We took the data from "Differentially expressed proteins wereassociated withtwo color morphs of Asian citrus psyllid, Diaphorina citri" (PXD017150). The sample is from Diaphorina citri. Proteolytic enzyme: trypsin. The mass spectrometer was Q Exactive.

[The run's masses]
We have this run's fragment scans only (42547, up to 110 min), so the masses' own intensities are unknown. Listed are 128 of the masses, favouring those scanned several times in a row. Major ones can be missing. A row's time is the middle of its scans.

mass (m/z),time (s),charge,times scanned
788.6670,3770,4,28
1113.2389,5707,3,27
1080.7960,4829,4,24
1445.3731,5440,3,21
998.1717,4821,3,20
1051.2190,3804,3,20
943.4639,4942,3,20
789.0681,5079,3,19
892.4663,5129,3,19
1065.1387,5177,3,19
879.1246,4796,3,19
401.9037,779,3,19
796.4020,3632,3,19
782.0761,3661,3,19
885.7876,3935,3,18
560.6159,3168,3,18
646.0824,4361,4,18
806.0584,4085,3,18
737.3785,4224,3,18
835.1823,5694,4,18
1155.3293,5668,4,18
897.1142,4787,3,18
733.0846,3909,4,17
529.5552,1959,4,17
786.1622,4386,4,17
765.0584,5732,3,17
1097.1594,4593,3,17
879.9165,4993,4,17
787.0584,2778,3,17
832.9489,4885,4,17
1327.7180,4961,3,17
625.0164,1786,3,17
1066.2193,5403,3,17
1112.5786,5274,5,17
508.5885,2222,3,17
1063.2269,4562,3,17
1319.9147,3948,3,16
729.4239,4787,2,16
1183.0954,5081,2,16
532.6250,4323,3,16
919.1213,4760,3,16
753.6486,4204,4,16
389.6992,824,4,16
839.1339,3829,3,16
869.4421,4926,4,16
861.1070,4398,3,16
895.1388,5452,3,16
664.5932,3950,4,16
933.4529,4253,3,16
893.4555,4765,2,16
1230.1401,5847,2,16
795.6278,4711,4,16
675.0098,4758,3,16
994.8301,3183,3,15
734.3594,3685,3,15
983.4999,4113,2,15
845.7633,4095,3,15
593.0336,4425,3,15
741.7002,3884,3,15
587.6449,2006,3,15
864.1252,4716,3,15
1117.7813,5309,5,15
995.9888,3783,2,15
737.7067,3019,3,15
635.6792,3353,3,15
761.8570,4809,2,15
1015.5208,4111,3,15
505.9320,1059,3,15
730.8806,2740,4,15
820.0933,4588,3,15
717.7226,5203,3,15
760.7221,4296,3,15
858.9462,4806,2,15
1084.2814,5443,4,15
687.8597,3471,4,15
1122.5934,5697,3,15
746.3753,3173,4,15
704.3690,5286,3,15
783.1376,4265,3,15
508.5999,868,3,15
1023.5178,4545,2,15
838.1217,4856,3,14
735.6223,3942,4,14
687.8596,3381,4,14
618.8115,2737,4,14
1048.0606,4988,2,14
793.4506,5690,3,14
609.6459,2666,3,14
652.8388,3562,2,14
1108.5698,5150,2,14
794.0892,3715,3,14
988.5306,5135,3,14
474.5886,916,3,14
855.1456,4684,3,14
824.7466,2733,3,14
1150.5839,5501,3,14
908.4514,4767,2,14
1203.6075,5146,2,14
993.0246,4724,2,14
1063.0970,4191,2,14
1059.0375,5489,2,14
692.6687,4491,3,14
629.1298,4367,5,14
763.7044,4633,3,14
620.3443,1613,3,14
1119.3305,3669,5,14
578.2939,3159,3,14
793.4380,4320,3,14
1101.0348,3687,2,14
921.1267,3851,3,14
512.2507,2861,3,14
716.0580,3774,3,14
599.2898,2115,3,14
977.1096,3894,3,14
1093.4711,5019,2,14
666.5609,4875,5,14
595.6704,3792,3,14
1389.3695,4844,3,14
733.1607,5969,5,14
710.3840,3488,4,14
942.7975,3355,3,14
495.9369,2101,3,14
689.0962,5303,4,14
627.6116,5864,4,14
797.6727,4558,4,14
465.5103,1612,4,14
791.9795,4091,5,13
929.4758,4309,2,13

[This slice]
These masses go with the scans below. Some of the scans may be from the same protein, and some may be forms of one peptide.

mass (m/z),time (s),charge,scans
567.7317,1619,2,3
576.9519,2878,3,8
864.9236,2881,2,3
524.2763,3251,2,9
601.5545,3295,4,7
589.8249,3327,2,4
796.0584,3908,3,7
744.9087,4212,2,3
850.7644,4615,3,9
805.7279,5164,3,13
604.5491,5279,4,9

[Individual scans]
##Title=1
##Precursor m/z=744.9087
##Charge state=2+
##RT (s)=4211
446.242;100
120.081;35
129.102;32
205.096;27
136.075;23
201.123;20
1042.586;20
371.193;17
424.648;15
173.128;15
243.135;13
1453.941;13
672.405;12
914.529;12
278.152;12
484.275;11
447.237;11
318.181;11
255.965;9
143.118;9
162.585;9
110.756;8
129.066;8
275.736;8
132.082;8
Suggested sequence: FGLEGAEILIPAMK [99%]
Interpreted peaks:
278.152 → y2
446.242 → y4
672.405 → y6
914.529 → y8
1042.586 → y10
205.096 → b2
318.181 → b3
129.102 → y1-H2O
129.066 → int(GA)
243.135 → int(LE)
371.193 → int(LEGA)
120.081 → F immonium

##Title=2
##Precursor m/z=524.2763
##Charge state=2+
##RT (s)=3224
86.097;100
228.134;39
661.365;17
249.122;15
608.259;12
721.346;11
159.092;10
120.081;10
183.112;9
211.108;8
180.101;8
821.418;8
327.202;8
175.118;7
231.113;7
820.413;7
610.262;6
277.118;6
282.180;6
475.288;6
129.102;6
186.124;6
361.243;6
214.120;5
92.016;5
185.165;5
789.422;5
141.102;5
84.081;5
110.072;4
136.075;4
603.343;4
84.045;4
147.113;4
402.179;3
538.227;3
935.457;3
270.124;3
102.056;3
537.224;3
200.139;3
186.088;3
Suggested sequence: LNVLANVC(+45.99)R [99%]
Interpreted peaks:
175.118 → y1
537.224 → y4
608.259 → y5
721.346 → y6
820.413 → y7
228.134 → b2
327.202 → b3
211.108 → b2-NH3
200.139 → a2
186.088 → int(AN)
186.124 → int(NV-CO)
214.120 → int(NV)
86.097 → L/I immonium

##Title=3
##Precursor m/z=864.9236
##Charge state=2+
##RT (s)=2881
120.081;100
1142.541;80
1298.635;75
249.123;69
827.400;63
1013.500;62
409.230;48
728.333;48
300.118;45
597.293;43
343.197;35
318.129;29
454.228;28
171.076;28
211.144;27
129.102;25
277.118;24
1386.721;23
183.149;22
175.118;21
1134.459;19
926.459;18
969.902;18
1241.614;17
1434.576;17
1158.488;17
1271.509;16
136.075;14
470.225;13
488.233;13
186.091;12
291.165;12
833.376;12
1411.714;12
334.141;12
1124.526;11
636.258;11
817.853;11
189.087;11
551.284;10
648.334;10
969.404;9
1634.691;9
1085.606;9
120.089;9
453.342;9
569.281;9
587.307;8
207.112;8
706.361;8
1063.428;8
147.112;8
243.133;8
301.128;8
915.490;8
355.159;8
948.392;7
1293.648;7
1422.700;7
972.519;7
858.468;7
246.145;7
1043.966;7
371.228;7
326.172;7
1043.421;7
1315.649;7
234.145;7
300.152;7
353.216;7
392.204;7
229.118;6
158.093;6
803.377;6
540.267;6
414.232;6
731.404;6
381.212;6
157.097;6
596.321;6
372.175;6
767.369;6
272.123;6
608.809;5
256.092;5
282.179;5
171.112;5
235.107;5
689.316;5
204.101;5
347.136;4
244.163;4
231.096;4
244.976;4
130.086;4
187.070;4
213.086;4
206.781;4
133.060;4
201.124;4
Suggested sequence: STELGVESVVMGMPHR [99%]
Interpreted peaks:
175.118 → y1
409.230 → y3
540.267 → y4
597.293 → y5
728.333 → y6
827.400 → y7
926.459 → y8
1013.500 → y9
1142.541 → y10
1241.614 → y11
1298.635 → y12
1411.714 → y13
706.361 → y13^2
189.087 → b2
318.129 → b3
488.233 → b5
587.307 → b6
803.377 → b8
158.093 → y1-NH3
392.204 → y3-NH3
1124.526 → y10-H2O
171.076 → b2-H2O
300.118 → b3-H2O
470.225 → b5-H2O
129.102 → int(GV-CO)
157.097 → int(GV)
171.112 → int(LG)
201.124 → int(VE-CO)
213.086 → int(TE-H2O)
229.118 → int(VE)
231.096 → int(TE)
243.133 → int(EL)

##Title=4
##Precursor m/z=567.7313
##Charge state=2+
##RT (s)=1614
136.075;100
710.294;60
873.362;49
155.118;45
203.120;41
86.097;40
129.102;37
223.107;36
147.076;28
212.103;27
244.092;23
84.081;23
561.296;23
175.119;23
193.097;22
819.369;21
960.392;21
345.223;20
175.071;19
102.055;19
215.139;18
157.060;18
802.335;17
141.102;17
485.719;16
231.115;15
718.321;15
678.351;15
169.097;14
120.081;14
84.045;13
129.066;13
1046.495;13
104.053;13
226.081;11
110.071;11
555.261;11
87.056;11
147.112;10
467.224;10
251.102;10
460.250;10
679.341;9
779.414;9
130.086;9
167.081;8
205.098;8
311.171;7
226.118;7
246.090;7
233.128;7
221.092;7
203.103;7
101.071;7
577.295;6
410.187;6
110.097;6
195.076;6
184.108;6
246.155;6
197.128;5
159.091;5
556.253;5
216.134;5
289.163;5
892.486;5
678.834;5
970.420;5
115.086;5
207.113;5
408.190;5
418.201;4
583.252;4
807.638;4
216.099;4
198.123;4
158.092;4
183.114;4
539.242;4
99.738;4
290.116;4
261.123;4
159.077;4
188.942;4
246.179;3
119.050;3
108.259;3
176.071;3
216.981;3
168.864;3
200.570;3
Suggested sequence: SSSYC(+45.99)TDVAR [99%]
Interpreted peaks:
175.119 → y1
246.155 → y2
345.223 → y3
460.250 → y4
561.296 → y5
710.294 → y6
873.362 → y7
960.392 → y8
175.071 → b2
158.092 → y1-NH3
157.060 → b2-H2O
244.092 → b3-H2O
147.076 → a2
136.075 → Y immonium

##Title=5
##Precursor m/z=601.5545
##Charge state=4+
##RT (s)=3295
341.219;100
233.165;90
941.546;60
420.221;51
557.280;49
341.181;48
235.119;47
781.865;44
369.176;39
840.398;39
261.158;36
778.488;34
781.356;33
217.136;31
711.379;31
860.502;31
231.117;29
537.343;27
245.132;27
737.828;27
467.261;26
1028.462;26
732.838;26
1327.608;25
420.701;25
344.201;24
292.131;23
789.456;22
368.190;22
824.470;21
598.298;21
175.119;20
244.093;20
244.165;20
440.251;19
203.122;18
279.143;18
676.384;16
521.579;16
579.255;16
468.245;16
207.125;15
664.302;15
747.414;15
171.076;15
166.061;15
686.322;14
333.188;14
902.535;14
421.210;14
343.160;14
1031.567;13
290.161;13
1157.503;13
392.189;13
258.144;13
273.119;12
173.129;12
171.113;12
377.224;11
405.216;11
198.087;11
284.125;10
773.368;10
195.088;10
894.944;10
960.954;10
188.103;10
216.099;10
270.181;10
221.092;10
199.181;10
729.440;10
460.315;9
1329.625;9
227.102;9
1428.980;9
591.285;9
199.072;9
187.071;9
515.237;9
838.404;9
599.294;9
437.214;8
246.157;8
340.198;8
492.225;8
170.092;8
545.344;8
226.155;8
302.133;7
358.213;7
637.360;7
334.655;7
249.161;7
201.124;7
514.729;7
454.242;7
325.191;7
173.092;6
Suggested sequence: QSGLVMLLPHGLEGMGPEHSSAR [99%]
Interpreted peaks:
175.119 → y1
246.157 → y2
333.188 → y3
420.221 → y4
557.280 → y5
279.143 → y5^2
686.322 → y6
392.189 → y7^2
840.398 → y8
420.701 → y8^2
1028.462 → y10
514.729 → y10^2
1157.503 → y11
579.255 → y11^2
1327.608 → y13
664.302 → y13^2
732.838 → y14^2
781.356 → y15^2
216.099 → b2
273.119 → b3
334.655 → y6-H2O^2
198.087 → b2-H2O
199.072 → b2-NH3
368.190 → b4-H2O
369.176 → b4-NH3
467.261 → b5-H2O
468.245 → b5-NH3
598.298 → b6-H2O
599.294 → b6-NH3
711.379 → b7-H2O
824.470 → b8-H2O
188.103 → a2
258.144 → int(SGL)
270.181 → int(GLV)
284.125 → int(GPE)
344.201 → int(LVM)
437.214 → int(HGLE)
591.285 → int(PHGLEG)
781.865 → y15^2+i

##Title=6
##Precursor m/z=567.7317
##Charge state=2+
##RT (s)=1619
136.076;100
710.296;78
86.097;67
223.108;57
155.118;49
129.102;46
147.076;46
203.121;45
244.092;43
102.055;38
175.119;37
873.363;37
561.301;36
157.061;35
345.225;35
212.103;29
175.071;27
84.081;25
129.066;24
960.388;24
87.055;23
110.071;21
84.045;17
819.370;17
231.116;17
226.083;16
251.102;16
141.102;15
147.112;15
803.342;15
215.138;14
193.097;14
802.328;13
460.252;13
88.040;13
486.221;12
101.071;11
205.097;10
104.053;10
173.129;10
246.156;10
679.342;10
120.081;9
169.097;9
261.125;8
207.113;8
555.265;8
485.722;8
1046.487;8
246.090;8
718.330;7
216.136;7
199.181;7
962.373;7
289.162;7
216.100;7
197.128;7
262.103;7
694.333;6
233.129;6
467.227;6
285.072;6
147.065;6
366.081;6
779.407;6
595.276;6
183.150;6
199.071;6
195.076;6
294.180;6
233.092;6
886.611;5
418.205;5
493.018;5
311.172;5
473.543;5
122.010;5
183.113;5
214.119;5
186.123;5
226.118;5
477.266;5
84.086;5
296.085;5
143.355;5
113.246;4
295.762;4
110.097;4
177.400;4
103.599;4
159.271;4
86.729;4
Same precursor as scan 4 and at about the same time. Shared peaks include scan 4's y1, y2, y3, y4, y5, y6, y7 and y8.
Suggested sequence: SSSYC(+45.99)TDVAR [99%]
Interpreted peaks:
175.119 → y1
246.156 → y2
345.225 → y3
460.252 → y4
561.301 → y5
710.296 → y6
873.363 → y7
960.388 → y8
175.071 → b2
262.103 → b3
157.061 → b2-H2O
244.092 → b3-H2O
147.076 → a2
366.081 → int(C(+45.99)TD)
88.040 → D immonium
136.076 → Y immonium

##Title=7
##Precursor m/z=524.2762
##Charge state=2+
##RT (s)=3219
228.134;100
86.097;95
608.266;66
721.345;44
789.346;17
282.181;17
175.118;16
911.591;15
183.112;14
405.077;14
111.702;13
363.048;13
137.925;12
The same precursor as scan 2 and at about the same time. The peaks in common include scan 2's b2, y1, y5 and y6.
Suggested sequence: LNVLANVC(+45.99)R [99%]
Interpreted peaks:
175.118 → y1
608.266 → y5
721.345 → y6
228.134 → b2
86.097 → L/I immonium

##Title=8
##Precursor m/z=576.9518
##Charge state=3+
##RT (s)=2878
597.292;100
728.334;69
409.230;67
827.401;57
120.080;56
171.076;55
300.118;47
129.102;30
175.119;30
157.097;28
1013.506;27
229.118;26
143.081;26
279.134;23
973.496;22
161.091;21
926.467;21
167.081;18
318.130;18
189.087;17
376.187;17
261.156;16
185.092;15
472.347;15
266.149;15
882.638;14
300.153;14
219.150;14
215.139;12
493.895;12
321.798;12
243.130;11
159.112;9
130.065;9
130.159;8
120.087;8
The same neutral mass as scan 3, at another charge and at about the same time. Recurring here: scan 3's b3, y1, y3, y5, y6, y7, y8 and y9.
Suggested sequence: STELGVESVVMGMPHR [99%]
Interpreted peaks:
175.119 → y1
409.230 → y3
597.292 → y5
728.334 → y6
827.401 → y7
926.467 → y8
1013.506 → y9
189.087 → b2
318.130 → b3
171.076 → b2-H2O
300.118 → b3-H2O
161.091 → a2
129.102 → int(GV-CO)
157.097 → int(GV)
229.118 → int(VE)
300.153 → int(ELG)

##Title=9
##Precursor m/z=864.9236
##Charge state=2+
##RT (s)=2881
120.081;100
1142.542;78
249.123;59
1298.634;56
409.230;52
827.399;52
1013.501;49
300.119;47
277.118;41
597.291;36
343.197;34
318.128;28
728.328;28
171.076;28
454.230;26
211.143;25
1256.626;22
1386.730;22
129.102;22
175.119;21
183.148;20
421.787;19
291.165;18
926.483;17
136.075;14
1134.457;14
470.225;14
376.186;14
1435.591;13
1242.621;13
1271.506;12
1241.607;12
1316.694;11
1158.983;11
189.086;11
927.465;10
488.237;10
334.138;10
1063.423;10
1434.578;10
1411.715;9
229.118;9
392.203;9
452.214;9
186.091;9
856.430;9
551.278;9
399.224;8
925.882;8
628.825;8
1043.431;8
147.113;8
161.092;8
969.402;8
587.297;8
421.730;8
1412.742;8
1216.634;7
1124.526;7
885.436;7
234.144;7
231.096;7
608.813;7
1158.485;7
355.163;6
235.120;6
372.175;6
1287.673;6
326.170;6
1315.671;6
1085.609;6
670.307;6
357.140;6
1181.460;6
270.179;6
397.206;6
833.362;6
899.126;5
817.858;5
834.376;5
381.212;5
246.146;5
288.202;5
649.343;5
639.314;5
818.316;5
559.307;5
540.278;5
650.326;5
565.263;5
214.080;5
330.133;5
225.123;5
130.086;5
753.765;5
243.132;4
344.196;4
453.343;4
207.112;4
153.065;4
Same precursor as scan 3 and at about the same time. Recurring here: scan 3's y5, y6, y7, y9, y10, y11, y12 and y13.
Suggested sequence: STELGVESVVMGMPHR [99%]
Interpreted peaks:
175.119 → y1
409.230 → y3
540.278 → y4
597.291 → y5
728.328 → y6
827.399 → y7
1013.501 → y9
1142.542 → y10
1241.607 → y11
1298.634 → y12
1411.715 → y13
189.086 → b2
318.128 → b3
488.237 → b5
587.297 → b6
392.203 → y3-NH3
1124.526 → y10-H2O
171.076 → b2-H2O
300.119 → b3-H2O
470.225 → b5-H2O
161.092 → a2
559.307 → a6
270.179 → int(LGV)
399.224 → int(ELGV)
1242.621 → y11+i

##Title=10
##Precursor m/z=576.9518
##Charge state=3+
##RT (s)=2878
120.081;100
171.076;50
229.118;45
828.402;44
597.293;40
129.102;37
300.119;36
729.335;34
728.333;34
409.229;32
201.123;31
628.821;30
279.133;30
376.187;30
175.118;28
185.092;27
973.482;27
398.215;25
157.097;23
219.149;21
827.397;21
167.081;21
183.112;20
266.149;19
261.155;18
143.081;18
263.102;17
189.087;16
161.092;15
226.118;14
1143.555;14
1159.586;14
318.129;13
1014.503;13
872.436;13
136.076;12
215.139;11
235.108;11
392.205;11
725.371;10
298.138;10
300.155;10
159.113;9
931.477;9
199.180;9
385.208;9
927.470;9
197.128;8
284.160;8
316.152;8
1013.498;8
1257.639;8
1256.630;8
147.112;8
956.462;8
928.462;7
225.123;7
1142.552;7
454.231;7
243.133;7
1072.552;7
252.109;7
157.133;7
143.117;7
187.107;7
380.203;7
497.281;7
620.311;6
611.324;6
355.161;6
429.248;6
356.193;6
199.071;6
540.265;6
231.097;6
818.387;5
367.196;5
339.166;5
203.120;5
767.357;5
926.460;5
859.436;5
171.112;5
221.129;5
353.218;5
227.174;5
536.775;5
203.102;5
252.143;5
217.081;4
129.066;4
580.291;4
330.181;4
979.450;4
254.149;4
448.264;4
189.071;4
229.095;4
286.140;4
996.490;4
The same precursor as scan 8 and at about the same time. Recurring here: scan 8's b3, y1, y3, y5, y6, y7, y8 and y9.
Suggested sequence: STELGVESVVMGMPHR [99%]
Interpreted peaks:
175.118 → y1
409.229 → y3
540.265 → y4
597.293 → y5
728.333 → y6
827.397 → y7
926.460 → y8
1013.498 → y9
1142.552 → y10
189.087 → b2
318.129 → b3
392.205 → y3-NH3
171.076 → b2-H2O
300.119 → b3-H2O
161.092 → a2
286.140 → int(GVE)
298.138 → int(VES-H2O)
300.155 → int(ELG)
316.152 → int(VES)
330.181 → int(VVM)

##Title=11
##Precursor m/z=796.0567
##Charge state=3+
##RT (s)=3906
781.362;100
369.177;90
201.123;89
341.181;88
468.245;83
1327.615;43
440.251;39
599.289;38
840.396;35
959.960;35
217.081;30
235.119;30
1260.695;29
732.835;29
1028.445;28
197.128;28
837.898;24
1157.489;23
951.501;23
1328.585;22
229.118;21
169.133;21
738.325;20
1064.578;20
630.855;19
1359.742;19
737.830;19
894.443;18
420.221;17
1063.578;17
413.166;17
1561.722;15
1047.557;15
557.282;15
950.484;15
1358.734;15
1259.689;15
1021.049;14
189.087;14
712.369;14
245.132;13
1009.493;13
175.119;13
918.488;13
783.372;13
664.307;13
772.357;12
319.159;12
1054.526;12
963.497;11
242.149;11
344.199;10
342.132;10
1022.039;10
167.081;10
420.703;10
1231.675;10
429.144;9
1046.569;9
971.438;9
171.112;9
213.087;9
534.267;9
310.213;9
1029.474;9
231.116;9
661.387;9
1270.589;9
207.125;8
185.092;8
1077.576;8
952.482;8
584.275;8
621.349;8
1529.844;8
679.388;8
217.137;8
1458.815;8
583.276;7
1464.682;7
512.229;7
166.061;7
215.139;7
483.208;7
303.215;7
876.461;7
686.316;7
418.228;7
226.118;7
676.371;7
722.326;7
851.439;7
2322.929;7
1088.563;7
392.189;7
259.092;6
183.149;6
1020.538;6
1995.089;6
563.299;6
Against scan 5, the neutral mass is about 17.04 Da lighter. Recurring here: scan 5's y8, y8^2, y10, y11, y13, y13^2, y14^2 and y15^2.
Suggested sequence: (-17.03)-QSGLVMLLPHGLEGMGPEHSSAR [99%]
Interpreted peaks:
175.119 → y1
420.221 → y4
557.282 → y5
686.316 → y6
783.372 → y7
392.189 → y7^2
840.396 → y8
420.703 → y8^2
971.438 → y9
1028.445 → y10
1157.489 → y11
1270.589 → y12
1327.615 → y13
664.307 → y13^2
1464.682 → y14
732.835 → y14^2
1561.722 → y15
781.362 → y15^2
837.898 → y16^2
894.443 → y17^2
959.960 → y18^2
1009.493 → y19^2
369.177 → b4
468.245 → b5
599.289 → b6
712.369 → b7
1358.734 → b13
772.357 → y15-H2O^2
341.181 → a4
440.251 → a5
171.112 → int(GL)
207.125 → int(PH-CO)
217.137 → int(ML-CO)
231.116 → int(VM)
235.119 → int(PH)
245.132 → int(ML)
344.199 → int(LVM)
534.267 → int(PHGLE)
1359.742 → b13+i

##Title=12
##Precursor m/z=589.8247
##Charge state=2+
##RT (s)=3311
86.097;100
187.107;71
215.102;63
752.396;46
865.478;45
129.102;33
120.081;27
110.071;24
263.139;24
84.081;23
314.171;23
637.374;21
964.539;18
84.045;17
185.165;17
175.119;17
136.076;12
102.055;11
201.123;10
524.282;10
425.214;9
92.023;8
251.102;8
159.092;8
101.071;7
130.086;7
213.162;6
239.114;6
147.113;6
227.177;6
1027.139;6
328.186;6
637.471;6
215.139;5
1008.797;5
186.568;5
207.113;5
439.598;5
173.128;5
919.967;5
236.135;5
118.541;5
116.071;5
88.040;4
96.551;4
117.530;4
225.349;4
Suggested sequence: DVVIDIVSYR [99%]
Interpreted peaks:
175.119 → y1
425.214 → y3
524.282 → y4
752.396 → y6
865.478 → y7
964.539 → y8
215.102 → b2
314.171 → b3
88.040 → a1
187.107 → a2
251.102 → int(SY)
328.186 → int(VID)
86.097 → L/I immonium
136.076 → Y immonium

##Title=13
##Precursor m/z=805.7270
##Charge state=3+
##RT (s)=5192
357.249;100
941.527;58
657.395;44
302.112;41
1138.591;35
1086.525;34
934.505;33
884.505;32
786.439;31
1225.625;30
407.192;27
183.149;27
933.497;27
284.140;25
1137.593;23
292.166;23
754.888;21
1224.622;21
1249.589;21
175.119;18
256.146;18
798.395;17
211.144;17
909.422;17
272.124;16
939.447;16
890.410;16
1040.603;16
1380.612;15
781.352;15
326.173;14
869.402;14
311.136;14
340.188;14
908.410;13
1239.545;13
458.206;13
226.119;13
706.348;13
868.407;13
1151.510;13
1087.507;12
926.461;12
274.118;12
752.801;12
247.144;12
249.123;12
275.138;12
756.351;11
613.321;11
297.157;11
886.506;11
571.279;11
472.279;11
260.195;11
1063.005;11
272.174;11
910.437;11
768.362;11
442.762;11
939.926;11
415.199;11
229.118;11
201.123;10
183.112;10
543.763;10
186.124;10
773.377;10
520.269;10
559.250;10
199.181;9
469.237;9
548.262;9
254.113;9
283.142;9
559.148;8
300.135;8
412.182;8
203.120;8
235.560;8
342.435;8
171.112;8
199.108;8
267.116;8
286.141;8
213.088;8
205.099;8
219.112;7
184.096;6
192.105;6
Suggested sequence: YKDWLDSPWSGFFEGKDPLK [99%]
Interpreted peaks:
260.195 → y2
357.249 → y3
472.279 → y4
657.395 → y6
786.439 → y7
933.497 → y8
1137.593 → y10
1224.622 → y11
292.166 → b2
407.192 → b3
706.348 → b5
908.410 → b7
275.138 → b2-NH3
890.410 → b7-H2O
326.173 → int(DPL)
415.199 → int(DWL)
458.206 → int(SPWS)
1225.625 → y11+i

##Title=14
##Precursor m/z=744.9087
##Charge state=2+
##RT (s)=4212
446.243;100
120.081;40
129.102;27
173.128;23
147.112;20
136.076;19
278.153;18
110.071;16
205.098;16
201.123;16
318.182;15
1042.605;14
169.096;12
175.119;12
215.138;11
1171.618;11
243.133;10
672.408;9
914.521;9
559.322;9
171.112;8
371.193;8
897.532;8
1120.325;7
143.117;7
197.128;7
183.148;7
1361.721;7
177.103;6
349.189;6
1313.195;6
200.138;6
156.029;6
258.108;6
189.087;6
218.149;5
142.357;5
The same precursor as scan 1 and at about the same time. The peaks in common include that scan's b2, b3, y2, y4, y6, y8 and y10.
Suggested sequence: FGLEGAEILIPAMK [99%]
Interpreted peaks:
147.112 → y1
278.153 → y2
349.189 → y3
446.243 → y4
559.322 → y5
672.408 → y6
914.521 → y8
1042.605 → y10
1171.618 → y11
205.098 → b2
318.182 → b3
129.102 → y1-H2O
177.103 → a2
143.117 → int(GL-CO)
169.096 → int(PA)
171.112 → int(GL)
215.138 → int(LE-CO)
243.133 → int(LE)
258.108 → int(EGA)
371.193 → int(LEGA)
120.081 → F immonium

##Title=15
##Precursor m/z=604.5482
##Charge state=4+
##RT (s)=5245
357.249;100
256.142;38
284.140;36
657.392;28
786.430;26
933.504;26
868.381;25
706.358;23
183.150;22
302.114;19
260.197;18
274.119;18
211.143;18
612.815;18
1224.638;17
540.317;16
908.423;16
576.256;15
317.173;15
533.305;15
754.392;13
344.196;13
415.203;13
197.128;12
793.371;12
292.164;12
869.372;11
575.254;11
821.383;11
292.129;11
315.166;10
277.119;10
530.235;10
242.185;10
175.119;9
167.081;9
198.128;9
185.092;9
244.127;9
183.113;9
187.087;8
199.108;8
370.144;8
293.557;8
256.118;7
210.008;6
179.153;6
Same neutral mass as scan 13, at another charge. The peaks in common include that scan's b5, b7, y2, y3, y6, y7, y8 and y11.
Suggested sequence: YKDWLDSPWSGFFEGKDPLK [99%]
Interpreted peaks:
260.197 → y2
357.249 → y3
657.392 → y6
786.430 → y7
933.504 → y8
1224.638 → y11
612.815 → y11^2
754.392 → y13^2
292.164 → b2
706.358 → b5
821.383 → b6
908.423 → b7
242.185 → y2-H2O
575.254 → b4-H2O
576.256 → b4-NH3
167.081 → int(SP-H2O)
183.150 → int(PL-CO)
185.092 → int(SP)
211.143 → int(PL)
244.127 → int(KD)
256.142 → int(PW-CO)
274.119 → int(WS)
277.119 → int(FE)
284.140 → int(PW)
292.129 → int(SGF)
302.114 → int(DW)
315.166 → int(EGK)

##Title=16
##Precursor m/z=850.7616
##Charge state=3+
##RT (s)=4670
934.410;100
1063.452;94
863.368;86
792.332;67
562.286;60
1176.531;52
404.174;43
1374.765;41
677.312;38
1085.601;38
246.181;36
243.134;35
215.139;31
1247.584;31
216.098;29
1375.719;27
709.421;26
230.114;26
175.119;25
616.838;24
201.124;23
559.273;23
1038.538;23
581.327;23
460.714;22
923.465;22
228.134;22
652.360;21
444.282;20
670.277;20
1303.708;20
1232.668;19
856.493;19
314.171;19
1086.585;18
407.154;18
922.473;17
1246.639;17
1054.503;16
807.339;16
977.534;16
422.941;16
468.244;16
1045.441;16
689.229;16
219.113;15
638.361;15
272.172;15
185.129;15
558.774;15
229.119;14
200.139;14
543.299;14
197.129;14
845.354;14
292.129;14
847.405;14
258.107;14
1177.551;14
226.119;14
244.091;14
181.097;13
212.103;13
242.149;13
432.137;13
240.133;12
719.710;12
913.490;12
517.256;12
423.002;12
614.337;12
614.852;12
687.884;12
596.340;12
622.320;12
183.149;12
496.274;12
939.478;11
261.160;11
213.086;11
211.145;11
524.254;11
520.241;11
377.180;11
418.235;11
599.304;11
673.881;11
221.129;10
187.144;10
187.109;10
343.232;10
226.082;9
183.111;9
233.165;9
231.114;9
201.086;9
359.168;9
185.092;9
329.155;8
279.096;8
Suggested sequence: KPLEQIFTQFAALEAADDGSGDVK [99%]
Interpreted peaks:
246.181 → y2
418.235 → y4
562.286 → y6
677.312 → y7
792.332 → y8
863.368 → y9
934.410 → y10
1063.452 → y11
1176.531 → y12
1247.584 → y13
596.340 → b5
709.421 → b6
856.493 → b7
1085.601 → b9
543.299 → b9^2
1232.668 → b10
616.838 → b10^2
1303.708 → b11
652.360 → b11^2
1374.765 → b12
687.884 → b12^2
845.354 → y9-H2O
1045.441 → y11-H2O
183.149 → int(PL-CO)
185.129 → int(AL)
201.086 → int(EA)
211.145 → int(PL)
212.103 → int(TQ-H2O)
215.139 → int(LE-CO)
219.113 → int(FA)
230.114 → int(TQ)
233.165 → int(IF-CO)
242.149 → int(QI)
243.134 → int(LE)
258.107 → int(EQ)
261.160 → int(IF)
314.171 → int(ALE)
377.180 → int(FTQ)
468.244 → int(PLEQ)
524.254 → int(FTQF)
581.327 → int(PLEQI)

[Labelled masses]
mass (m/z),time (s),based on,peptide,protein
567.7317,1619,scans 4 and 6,SSSYC(+45.99)TDVAR,2-oxoglutarate dehydrogenase complex component E1 (A0A3Q0J1F0)
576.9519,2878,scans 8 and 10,STELGVESVVMGMPHR,2-oxoglutarate dehydrogenase complex component E1 (A0A3Q0J1F0)
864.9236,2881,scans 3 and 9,STELGVESVVMGMPHR,2-oxoglutarate dehydrogenase complex component E1 (A0A3Q0J1F0)
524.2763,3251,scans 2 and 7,LNVLANVC(+45.99)R,2-oxoglutarate dehydrogenase complex component E1 (A0A3Q0J1F0)
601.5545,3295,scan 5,QSGLVMLLPHGLEGMGPEHSSAR,2-oxoglutarate dehydrogenase complex component E1 (A0A3Q0J1F0)
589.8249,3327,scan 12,DVVIDIVSYR,2-oxoglutarate dehydrogenase complex component E1 (A0A3Q0J1F0)
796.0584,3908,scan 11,(-17.03)-QSGLVMLLPHGLEGMGPEHSSAR,2-oxoglutarate dehydrogenase complex component E1 (A0A3Q0J1F0)
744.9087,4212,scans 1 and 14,FGLEGAEILIPAMK,2-oxoglutarate dehydrogenase complex component E1 (A0A3Q0J1F0)
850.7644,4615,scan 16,KPLEQIFTQFAALEAADDGSGDVK,2-oxoglutarate dehydrogenase complex component E1 (A0A3Q0J1F0)
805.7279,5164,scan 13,YKDWLDSPWSGFFEGKDPLK,2-oxoglutarate dehydrogenase complex component E1 (A0A3Q0J1F0)
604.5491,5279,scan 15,YKDWLDSPWSGFFEGKDPLK,2-oxoglutarate dehydrogenase complex component E1 (A0A3Q0J1F0)

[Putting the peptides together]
- Scans 1, 2, 3, 4, 5, 6, 7, 8, 9, 10, 11, 12, 13, 14, 15 and 16: 8 peptides of 2-oxoglutarate dehydrogenase complex component E1 (LOC103513217, A0A3Q0J1F0). These scans cover residues 289-302, 308-323, 326-358, 467-476, 510-519, 591-610 and 781-803 of its 1004 residues.